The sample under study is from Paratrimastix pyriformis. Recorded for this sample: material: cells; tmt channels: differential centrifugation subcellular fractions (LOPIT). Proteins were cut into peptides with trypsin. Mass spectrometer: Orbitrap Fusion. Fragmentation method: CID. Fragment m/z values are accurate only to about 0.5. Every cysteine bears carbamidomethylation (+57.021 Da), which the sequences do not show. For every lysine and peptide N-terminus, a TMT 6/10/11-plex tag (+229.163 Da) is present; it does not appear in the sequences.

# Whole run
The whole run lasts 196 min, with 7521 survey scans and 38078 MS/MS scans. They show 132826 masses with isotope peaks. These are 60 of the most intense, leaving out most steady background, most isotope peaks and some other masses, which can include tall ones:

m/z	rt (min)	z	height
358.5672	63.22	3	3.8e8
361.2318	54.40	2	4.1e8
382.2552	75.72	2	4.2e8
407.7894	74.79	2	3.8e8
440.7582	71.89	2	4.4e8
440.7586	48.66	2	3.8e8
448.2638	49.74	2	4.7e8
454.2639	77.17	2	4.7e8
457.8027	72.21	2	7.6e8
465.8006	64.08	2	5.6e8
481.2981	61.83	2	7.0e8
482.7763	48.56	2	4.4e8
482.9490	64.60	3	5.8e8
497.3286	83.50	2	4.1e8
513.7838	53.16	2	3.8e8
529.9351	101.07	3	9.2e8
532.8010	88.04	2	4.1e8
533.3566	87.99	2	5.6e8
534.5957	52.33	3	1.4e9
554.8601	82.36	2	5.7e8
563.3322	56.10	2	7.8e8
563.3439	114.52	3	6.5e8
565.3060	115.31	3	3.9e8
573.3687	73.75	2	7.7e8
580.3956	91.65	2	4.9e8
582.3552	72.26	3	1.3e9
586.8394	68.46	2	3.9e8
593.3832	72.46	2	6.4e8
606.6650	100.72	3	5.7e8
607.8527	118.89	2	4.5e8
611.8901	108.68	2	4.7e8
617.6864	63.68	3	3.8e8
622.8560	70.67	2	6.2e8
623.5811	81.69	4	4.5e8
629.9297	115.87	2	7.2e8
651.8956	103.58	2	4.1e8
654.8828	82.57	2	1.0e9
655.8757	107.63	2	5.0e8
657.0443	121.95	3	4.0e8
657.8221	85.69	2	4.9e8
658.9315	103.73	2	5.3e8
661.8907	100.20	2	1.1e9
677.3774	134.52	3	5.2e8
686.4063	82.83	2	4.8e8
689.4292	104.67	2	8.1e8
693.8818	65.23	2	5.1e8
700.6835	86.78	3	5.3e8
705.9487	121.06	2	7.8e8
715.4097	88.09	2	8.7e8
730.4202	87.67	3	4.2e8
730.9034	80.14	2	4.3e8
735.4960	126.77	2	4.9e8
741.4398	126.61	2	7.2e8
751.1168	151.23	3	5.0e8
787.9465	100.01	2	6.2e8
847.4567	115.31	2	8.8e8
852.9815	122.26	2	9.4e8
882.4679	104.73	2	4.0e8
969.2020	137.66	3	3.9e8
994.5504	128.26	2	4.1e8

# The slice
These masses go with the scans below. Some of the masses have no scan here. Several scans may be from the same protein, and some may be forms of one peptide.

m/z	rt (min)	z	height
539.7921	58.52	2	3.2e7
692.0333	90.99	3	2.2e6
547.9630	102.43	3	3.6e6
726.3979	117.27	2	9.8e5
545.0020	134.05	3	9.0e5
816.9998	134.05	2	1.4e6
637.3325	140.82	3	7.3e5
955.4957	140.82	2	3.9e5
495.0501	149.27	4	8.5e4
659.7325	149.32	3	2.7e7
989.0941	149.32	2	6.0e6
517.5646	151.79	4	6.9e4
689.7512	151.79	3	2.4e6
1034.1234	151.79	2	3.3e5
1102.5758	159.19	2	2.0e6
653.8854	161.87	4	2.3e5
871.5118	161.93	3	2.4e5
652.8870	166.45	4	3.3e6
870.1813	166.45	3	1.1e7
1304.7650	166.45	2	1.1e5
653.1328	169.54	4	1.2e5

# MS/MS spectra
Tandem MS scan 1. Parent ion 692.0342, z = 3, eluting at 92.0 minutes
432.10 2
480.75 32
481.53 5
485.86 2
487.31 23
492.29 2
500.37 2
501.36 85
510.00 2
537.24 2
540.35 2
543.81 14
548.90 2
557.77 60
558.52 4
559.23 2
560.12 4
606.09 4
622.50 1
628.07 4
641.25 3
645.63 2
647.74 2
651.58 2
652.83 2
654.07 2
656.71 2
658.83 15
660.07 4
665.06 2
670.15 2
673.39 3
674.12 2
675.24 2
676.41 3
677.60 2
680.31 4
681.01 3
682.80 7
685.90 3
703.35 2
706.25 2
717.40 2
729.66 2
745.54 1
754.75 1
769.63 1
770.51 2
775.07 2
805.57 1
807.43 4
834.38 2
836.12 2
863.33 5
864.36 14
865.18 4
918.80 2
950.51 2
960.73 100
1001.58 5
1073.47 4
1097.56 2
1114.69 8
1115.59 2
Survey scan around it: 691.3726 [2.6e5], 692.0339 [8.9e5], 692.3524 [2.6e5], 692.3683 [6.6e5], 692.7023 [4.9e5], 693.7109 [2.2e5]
Sequence: TVYLTGHIPPTEEMTR - firm, 99%
Annotated peaks:
* 480.75 = y8++
* 501.36 = b7++
* 557.77 = b8++
* 807.43 = b5
* 834.38 = b13++
* 863.33 = y7
* 864.36 = b6
* 865.18 = b6 M+1
* 960.73 = y8
* 1001.58 = b7
* 1073.47 = y9
* 1114.69 = b8
* 1115.59 = b8 M+1

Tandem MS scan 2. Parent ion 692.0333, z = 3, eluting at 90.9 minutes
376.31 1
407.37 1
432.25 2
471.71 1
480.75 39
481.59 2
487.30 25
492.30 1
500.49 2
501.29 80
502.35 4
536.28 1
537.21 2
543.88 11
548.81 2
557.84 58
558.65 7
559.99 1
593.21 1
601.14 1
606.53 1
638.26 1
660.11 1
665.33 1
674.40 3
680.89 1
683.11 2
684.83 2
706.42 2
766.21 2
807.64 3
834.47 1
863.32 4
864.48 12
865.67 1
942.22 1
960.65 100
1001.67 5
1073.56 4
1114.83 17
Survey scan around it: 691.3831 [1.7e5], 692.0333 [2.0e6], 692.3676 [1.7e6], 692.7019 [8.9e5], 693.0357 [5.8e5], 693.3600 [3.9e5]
Same precursor as scan 1. Recurring here: that scan's b7, b7++, b8, b8++, y7, y8, y8++ and y9.
Sequence: TVYLTGHIPPTEEMTR - firm, 99%
Annotated peaks:
* 480.75 = y8++
* 501.29 = b7++
* 557.84 = b8++
* 807.64 = b5
* 863.32 = y7
* 864.48 = b6
* 865.67 = b6 M+1
* 960.65 = y8
* 1001.67 = b7
* 1073.56 = y9
* 1114.83 = b8

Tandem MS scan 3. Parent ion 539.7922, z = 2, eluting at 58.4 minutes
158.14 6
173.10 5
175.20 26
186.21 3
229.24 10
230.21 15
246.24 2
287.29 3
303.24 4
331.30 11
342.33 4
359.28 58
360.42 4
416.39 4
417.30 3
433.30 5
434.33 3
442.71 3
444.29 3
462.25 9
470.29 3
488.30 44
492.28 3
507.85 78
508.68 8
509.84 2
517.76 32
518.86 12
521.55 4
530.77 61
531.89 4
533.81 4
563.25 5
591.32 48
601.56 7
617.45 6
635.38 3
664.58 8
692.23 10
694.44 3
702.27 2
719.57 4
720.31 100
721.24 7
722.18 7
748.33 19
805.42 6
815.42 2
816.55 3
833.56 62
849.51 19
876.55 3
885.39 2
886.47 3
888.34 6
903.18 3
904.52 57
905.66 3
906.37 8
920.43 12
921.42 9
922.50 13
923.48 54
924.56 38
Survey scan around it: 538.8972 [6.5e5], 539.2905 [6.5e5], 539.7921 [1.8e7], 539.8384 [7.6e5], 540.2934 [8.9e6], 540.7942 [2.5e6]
Sequence: TMEEIAR - firm, 99%
Annotated peaks:
* 158.14 = y1-NH3
* 175.20 = y1
* 229.24 = y2-NH3
* 246.24 = y2
* 303.24 = a1
* 331.30 = b1
* 342.33 = y3-NH3
* 359.28 = y3
* 360.42 = y3 M+1
* 444.29 = b2-H2O
* 462.25 = b2
* 470.29 = y4-H2O
* 488.30 = y4
* 530.77 = precursor-H2O++
* 563.25 = a3
* 591.32 = b3
* 617.45 = y5
* 702.27 = b4-H2O
* 720.31 = b4
* 721.24 = b4 M+1
* 748.33 = y6
* 805.42 = a5
* 815.42 = b5-H2O
* 833.56 = b5
* 886.47 = b6-H2O
* 904.52 = b6
* 905.66 = b6 M+1

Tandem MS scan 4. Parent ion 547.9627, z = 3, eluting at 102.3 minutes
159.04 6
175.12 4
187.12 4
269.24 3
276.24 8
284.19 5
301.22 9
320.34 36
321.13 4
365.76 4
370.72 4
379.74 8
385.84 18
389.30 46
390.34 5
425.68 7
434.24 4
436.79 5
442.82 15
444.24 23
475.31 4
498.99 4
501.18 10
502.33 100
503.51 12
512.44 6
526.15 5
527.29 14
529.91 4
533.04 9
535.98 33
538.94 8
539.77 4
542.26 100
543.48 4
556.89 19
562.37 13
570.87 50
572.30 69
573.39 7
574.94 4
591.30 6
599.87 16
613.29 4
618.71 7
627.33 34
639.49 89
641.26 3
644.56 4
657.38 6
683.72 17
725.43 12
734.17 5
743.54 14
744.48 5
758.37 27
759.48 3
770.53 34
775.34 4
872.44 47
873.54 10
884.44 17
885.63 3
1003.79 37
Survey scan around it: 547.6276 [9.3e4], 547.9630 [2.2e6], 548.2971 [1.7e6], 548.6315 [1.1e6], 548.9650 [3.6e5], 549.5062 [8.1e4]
Sequence: VDGAWNMHLLTR - firm, 99%
Annotated peaks:
* 159.04 = imm W
* 175.12 = y1
* 276.24 = y2
* 301.22 = a1
* 320.34 = y5++
* 385.84 = y6++
* 389.30 = y3
* 390.34 = y3 M+1
* 436.79 = b6++
* 442.82 = y7++
* 444.24 = b2
* 501.18 = b3
* 502.33 = y4
* 503.51 = y4 M+1
* 535.98 = y8++
* 542.26 = precursor-H2O+++
* 570.87 = b8++
* 572.30 = b4
* 573.39 = b4 M+1
* 599.87 = y10++
* 627.33 = b9++
* 639.49 = y5
* 657.38 = y11++
* 683.72 = b10++
* 725.43 = b11-H2O++
* 758.37 = b5
* 759.48 = b5 M+1
* 770.53 = y6
* 872.44 = b6
* 873.54 = b6 M+1
* 884.44 = y7
* 885.63 = y7 M+1

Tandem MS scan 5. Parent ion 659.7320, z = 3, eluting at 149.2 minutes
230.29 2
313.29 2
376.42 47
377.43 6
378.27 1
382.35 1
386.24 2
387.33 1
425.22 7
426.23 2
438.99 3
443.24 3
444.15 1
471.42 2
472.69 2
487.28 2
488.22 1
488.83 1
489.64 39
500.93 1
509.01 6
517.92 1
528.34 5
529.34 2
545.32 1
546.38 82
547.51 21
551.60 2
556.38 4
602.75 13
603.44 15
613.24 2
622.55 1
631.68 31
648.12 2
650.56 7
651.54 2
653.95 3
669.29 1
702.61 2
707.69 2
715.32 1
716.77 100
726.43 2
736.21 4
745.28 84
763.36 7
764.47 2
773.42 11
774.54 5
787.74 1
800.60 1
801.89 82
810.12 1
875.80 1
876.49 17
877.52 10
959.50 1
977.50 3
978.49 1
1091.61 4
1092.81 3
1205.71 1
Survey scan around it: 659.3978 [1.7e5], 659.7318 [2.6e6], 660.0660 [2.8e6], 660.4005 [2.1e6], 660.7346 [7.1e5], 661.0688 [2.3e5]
Sequence: DAAYLITGGLGGLGLK - firm, 99%
Annotated peaks:
* 376.42 = y1
* 377.43 = y1 M+1
* 489.64 = y2 or b7++
* 509.01 = b8-H2O++
* 528.34 = y3-H2O
* 529.34 = y3-H2O M+1
* 546.38 = y3
* 547.51 = y3 M+1
* 602.75 = b10++
* 631.68 = b11++
* 653.95 = precursor-H2O+++
* 716.77 = b13++ or y5
* 745.28 = b14++
* 763.36 = b5
* 764.47 = b5 M+1
* 773.42 = y6
* 774.54 = y6 M+1
* 801.89 = b15++
* 876.49 = b6
* 877.52 = b6 M+1
* 977.50 = b7
* 978.49 = b7 M+1
* 1091.61 = b9

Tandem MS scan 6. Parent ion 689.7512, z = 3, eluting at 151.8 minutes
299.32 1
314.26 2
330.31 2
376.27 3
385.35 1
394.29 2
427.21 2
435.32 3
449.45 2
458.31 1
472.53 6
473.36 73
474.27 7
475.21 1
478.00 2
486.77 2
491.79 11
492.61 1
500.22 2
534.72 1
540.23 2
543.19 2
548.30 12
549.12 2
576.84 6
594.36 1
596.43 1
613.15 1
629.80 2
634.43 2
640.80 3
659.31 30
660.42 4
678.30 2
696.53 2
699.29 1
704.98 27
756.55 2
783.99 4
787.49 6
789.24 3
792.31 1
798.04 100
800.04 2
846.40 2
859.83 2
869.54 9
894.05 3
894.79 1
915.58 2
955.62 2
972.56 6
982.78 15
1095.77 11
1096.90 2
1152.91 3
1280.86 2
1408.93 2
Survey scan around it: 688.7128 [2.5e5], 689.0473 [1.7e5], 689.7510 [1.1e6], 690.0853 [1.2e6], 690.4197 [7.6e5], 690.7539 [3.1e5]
Sequence: GLLADGLLLGQQWPK - firm, 99%
Annotated peaks:
* 376.27 = y1
* 435.32 = b7++
* 473.36 = y2
* 474.27 = y2 M+1
* 486.77 = y6++
* 491.79 = b8++
* 548.30 = b9++
* 576.84 = b10++
* 659.31 = y3
* 660.42 = y3 M+1
* 704.98 = b12++
* 787.49 = y4
* 798.04 = b13++
* 869.54 = b7
* 972.56 = y6
* 982.78 = b8
* 1095.77 = b9
* 1096.90 = b9 M+1
* 1152.91 = b10
* 1280.86 = b11
* 1408.93 = b12

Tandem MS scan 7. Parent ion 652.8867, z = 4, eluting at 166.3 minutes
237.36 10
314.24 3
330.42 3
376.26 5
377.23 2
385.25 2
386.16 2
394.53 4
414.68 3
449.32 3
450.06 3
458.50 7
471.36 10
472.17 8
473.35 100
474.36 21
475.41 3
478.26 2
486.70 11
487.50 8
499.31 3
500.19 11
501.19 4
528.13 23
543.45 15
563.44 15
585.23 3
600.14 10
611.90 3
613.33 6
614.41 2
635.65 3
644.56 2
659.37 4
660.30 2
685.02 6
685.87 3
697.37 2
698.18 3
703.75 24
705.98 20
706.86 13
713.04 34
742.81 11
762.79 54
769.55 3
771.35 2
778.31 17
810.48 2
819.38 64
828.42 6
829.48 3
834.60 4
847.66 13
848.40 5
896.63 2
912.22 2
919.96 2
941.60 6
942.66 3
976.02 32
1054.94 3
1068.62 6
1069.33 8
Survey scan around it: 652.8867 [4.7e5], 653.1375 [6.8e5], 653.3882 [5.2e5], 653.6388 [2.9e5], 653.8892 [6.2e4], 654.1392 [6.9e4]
Relative to scan 6, this peptide measures about 541.29 Da heavier. Recurring here: scan 6's y1, y2, y3 and y6++. Moved by the same mass, divided by the ion's charge: scan 6's b7++ to 705.98 (b13++ here), b8++ to 762.79 (b14++ here), b9++ to 819.38 (b15++ here), b10++ to 847.66 (b16++ here), b12++ to 976.02 (b18++ here).
Sequence: GVINSAGLLADGLLLGQQWPK - firm, 99%
Annotated peaks:
* 237.36 = y2++
* 376.26 = y1
* 471.36 = a3 or b8++
* 473.35 = y2
* 474.36 = y2 M+1
* 486.70 = y6++
* 499.31 = b3
* 543.45 = y7++
* 563.44 = b10++
* 600.14 = y8++
* 613.33 = b4
* 614.41 = b4 M+1
* 659.37 = y3
* 660.30 = y3 M+1
* 685.02 = y10++
* 705.98 = b13++
* 742.81 = y11++
* 762.79 = b14++
* 771.35 = b6
* 778.31 = y12++
* 819.38 = b15++
* 828.42 = b7
* 829.48 = b7 M+1
* 834.60 = y13++
* 847.66 = b16++
* 941.60 = b8
* 942.66 = b8 M+1
* 976.02 = b18++

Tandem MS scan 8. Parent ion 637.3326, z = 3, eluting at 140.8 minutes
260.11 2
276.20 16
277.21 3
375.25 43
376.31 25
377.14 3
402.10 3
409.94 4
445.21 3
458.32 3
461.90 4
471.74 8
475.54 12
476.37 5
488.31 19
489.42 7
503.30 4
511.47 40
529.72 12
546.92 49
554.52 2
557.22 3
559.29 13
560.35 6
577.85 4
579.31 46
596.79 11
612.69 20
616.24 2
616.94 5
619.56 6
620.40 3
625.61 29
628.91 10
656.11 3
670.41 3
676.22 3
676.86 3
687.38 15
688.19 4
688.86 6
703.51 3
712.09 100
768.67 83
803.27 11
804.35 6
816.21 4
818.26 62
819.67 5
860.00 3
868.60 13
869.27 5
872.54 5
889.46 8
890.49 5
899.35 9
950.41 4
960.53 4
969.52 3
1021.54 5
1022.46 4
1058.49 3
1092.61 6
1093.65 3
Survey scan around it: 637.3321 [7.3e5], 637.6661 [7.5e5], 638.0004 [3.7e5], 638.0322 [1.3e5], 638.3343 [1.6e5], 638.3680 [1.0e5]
Sequence: CLANDFAAMQALVTR - firm, 99%
Annotated peaks:
* 276.20 = y2
* 375.25 = y3
* 409.94 = y7++
* 445.21 = y8++
* 471.74 = y9-H2O++
* 488.31 = y4
* 489.42 = y4 M+1
* 503.30 = b2
* 511.47 = b7++
* 546.92 = b8++
* 554.52 = y10++
* 559.29 = y5
* 560.35 = y5 M+1
* 612.69 = b9++
* 687.38 = y6
* 712.09 = b11++
* 768.67 = b12++
* 803.27 = b5
* 804.35 = b5 M+1
* 818.26 = b13++ or y7
* 868.60 = b14++
* 889.46 = y8
* 890.49 = y8 M+1
* 950.41 = b6
* 960.53 = y9
* 1021.54 = b7
* 1022.46 = b7 M+1
* 1092.61 = b8
* 1093.65 = b8 M+1

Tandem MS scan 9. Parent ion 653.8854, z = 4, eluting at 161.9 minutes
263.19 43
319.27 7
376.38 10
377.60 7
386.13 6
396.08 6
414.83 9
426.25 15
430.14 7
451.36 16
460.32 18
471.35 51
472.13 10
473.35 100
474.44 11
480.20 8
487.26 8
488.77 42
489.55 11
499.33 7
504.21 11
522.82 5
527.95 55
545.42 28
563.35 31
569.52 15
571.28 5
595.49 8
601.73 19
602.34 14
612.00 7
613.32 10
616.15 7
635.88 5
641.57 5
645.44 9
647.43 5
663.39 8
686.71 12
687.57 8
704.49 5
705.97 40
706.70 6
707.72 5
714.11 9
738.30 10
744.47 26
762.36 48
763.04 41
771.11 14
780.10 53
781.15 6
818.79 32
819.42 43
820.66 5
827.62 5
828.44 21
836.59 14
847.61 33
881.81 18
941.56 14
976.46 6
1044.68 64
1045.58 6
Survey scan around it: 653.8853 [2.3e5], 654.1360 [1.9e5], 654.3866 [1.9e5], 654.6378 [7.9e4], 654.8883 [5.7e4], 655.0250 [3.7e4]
Compared with scan 7, the neutral mass is about 3.99 Da heavier. Shared peaks include scan 7's b8, b10++, b13++, b14++, b15++, b16++, y1 and y2. Shifted by that mass, divided by the ion's charge: that scan's y3 to 663.39, y6++ to 488.77, y7++ to 545.42, y8++ to 601.73, y10++ to 686.71.
Sequence: GVINSAGLLADGLLLGQQW(+3.99)PK - good, 90%
Annotated peaks:
* 376.38 = y1
* 386.13 = b2
* 460.32 = y5++
* 471.35 = a3
* 473.35 = y2
* 474.44 = y2 M+1
* 488.77 = y6++
* 499.33 = b3
* 527.95 = b9++
* 545.42 = y7++
* 563.35 = b10++
* 595.49 = b4-H2O
* 601.73 = y8++
* 612.00 = b11-H2O++
* 613.32 = b4
* 645.44 = y3-H2O
* 663.39 = y3
* 686.71 = y10++
* 705.97 = b13++
* 744.47 = y11++
* 762.36 = b14++
* 780.10 = y12++
* 819.42 = b15++
* 827.62 = y13-H2O++
* 828.44 = b7
* 836.59 = y13++
* 847.61 = b16++
* 941.56 = b8
* 976.46 = y6

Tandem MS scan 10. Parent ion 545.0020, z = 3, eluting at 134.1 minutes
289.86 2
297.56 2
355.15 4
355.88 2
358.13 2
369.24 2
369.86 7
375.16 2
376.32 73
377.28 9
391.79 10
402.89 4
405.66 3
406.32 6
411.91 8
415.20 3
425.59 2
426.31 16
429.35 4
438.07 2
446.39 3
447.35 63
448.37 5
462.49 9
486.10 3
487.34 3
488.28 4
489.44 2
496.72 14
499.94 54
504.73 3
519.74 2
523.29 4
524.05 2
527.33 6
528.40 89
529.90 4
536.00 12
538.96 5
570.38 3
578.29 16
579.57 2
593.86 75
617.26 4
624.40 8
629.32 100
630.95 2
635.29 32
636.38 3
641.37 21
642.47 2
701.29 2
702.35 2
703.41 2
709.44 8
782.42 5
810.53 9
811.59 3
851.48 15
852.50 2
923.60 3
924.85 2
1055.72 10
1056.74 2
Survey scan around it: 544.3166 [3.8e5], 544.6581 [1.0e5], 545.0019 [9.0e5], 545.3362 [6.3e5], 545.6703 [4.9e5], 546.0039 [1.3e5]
Sequence: GLVAAPLFGMAK - firm, 99%
Annotated peaks:
* 369.86 = b6++
* 376.32 = y1
* 377.28 = y1 M+1
* 391.79 = y5++
* 426.31 = b7++
* 447.35 = y2
* 496.72 = y7++
* 499.94 = b8++
* 528.40 = b9++
* 570.38 = b4
* 578.29 = y3
* 593.86 = b10++
* 629.32 = b11++
* 635.29 = y4
* 636.38 = y4 M+1
* 641.37 = b5
* 642.47 = b5 M+1
* 782.42 = y5
* 851.48 = b7
* 852.50 = b7 M+1
* 1055.72 = b9
* 1056.74 = b9 M+1

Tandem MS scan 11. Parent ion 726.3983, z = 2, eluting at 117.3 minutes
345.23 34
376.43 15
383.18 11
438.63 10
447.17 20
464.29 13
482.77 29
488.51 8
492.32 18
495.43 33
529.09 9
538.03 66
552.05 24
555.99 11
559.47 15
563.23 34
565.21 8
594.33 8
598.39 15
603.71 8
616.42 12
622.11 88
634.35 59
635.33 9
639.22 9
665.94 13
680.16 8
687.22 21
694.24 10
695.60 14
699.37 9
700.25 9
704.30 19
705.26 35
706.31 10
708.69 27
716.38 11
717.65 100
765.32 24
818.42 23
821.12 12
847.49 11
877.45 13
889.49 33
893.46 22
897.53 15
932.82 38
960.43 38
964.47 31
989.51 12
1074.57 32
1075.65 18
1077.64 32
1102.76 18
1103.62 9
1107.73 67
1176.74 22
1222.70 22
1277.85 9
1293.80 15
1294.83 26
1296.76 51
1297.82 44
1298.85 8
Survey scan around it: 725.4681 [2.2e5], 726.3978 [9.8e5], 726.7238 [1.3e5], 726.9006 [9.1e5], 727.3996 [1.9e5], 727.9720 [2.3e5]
Compared with scan 8, this peptide measures about 458.19 Da lighter. Shared peaks include that scan's y4, y5, y6, y8 and y9. Shifted by that mass: that scan's b5 to 345.23 (b1 here), b6 to 492.32 (b2 here), b7 to 563.23 (b3 here), b8 to 634.35 (b4 here).
Sequence: DFAAMQALVTR - firm, 99%
Annotated peaks:
* 345.23 = b1
* 464.29 = a2
* 488.51 = y4
* 492.32 = b2
* 559.47 = y5
* 563.23 = b3
* 616.42 = b4-H2O
* 634.35 = b4
* 635.33 = b4 M+1
* 687.22 = y6
* 717.65 = precursor-H2O++
* 765.32 = b5
* 818.42 = y7
* 889.49 = y8
* 893.46 = b6
* 960.43 = y9
* 964.47 = b7
* 1077.64 = b8
* 1107.73 = y10
* 1176.74 = b9
* 1277.85 = b10

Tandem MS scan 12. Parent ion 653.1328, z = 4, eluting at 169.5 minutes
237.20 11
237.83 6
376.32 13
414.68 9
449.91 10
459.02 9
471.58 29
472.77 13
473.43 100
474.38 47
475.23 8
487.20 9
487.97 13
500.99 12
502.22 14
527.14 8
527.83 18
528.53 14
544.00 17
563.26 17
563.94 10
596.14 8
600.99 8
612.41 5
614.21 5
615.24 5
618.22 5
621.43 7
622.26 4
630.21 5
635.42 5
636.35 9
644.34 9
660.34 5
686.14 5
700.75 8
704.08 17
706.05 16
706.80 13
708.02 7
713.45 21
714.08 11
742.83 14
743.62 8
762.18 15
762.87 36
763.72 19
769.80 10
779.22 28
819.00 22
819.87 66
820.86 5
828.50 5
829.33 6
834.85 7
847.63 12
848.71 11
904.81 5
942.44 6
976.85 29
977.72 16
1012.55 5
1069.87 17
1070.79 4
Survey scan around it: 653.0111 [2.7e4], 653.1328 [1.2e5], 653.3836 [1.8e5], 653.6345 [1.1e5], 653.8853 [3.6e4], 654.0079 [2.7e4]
Sequence: GVINSAGLLADGLLLGQ(+0.98)QWPK - tentative, 45% / GVINSAGLLADGLLLGQQ(+0.98)WPK - speculative, 35% / other - speculative, 20%
Positional isomers that this scan does not fully resolve.
Annotated peaks (best match):
* 237.20 = y2++
* 376.32 = y1
* 459.02 = y5++
* 473.43 = y2
* 544.00 = y7++
* 563.26 = b10++
* 706.05 = b13++
* 742.83 = y11++
* 762.87 = b14++
* 819.00 = b15++
* 828.50 = b7
* 834.85 = y13++
* 847.63 = b16++

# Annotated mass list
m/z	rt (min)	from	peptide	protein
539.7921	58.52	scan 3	TMEEIAR	Narbonolide/10-deoxymethynolide synthase PikA1 (A0ABQ8U9J5)
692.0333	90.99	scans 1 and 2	TVYLTGHIPPTEEMTR	Narbonolide/10-deoxymethynolide synthase PikA1 (A0ABQ8U9J5)
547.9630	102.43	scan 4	VDGAWNMHLLTR	Narbonolide/10-deoxymethynolide synthase PikA1 (A0ABQ8U9J5)
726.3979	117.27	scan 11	DFAAMQALVTR	Narbonolide/10-deoxymethynolide synthase PikA1 (A0ABQ8U9J5)
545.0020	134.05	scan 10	GLVAAPLFGMAK	Narbonolide/10-deoxymethynolide synthase PikA1 (A0ABQ8U9J5)
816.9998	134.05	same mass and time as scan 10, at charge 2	GLVAAPLFGMAK	Narbonolide/10-deoxymethynolide synthase PikA1 (A0ABQ8U9J5)
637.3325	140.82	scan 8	CLANDFAAMQALVTR	Narbonolide/10-deoxymethynolide synthase PikA1 (A0ABQ8U9J5)
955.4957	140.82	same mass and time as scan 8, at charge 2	CLANDFAAMQALVTR	Narbonolide/10-deoxymethynolide synthase PikA1 (A0ABQ8U9J5)
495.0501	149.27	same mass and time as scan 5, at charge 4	DAAYLITGGLGGLGLK	Narbonolide/10-deoxymethynolide synthase PikA1 (A0ABQ8U9J5)
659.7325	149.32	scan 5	DAAYLITGGLGGLGLK	Narbonolide/10-deoxymethynolide synthase PikA1 (A0ABQ8U9J5)
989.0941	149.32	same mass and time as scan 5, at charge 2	DAAYLITGGLGGLGLK	Narbonolide/10-deoxymethynolide synthase PikA1 (A0ABQ8U9J5)
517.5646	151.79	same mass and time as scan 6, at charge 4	GLLADGLLLGQQWPK	Narbonolide/10-deoxymethynolide synthase PikA1 (A0ABQ8U9J5)
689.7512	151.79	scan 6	GLLADGLLLGQQWPK	Narbonolide/10-deoxymethynolide synthase PikA1 (A0ABQ8U9J5)
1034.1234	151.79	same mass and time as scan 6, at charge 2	GLLADGLLLGQQWPK	Narbonolide/10-deoxymethynolide synthase PikA1 (A0ABQ8U9J5)
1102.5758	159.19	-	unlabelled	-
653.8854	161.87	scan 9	GVINSAGLLADGLLLGQQW(+3.99)PK	Narbonolide/10-deoxymethynolide synthase PikA1 (A0ABQ8U9J5)
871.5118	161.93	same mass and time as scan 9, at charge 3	GVINSAGLLADGLLLGQQW(+3.99)PK	Narbonolide/10-deoxymethynolide synthase PikA1 (A0ABQ8U9J5)
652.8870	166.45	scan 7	GVINSAGLLADGLLLGQQWPK	Narbonolide/10-deoxymethynolide synthase PikA1 (A0ABQ8U9J5)
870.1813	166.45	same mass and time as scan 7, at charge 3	GVINSAGLLADGLLLGQQWPK	Narbonolide/10-deoxymethynolide synthase PikA1 (A0ABQ8U9J5)
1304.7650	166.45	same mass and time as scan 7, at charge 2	GVINSAGLLADGLLLGQQWPK	Narbonolide/10-deoxymethynolide synthase PikA1 (A0ABQ8U9J5)
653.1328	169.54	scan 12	GVINSAGLLADGLLLGQ(+0.98)QWPK (only a guess)	Narbonolide/10-deoxymethynolide synthase PikA1 (A0ABQ8U9J5), if the peptide is right

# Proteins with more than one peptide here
- Scans 1, 2, 3, 4, 5, 6, 7, 8, 9, 10 and 11: 9 peptides of Narbonolide/10-deoxymethynolide synthase PikA1 (PAPYR_8948, A0ABQ8U9J5). These scans cover residues 4649-4660, 4745-4760, 4772-4794, 4807-4821, 4828-4848 and 4857-4868 of its 17079 residues. Scan 12 may belong here too.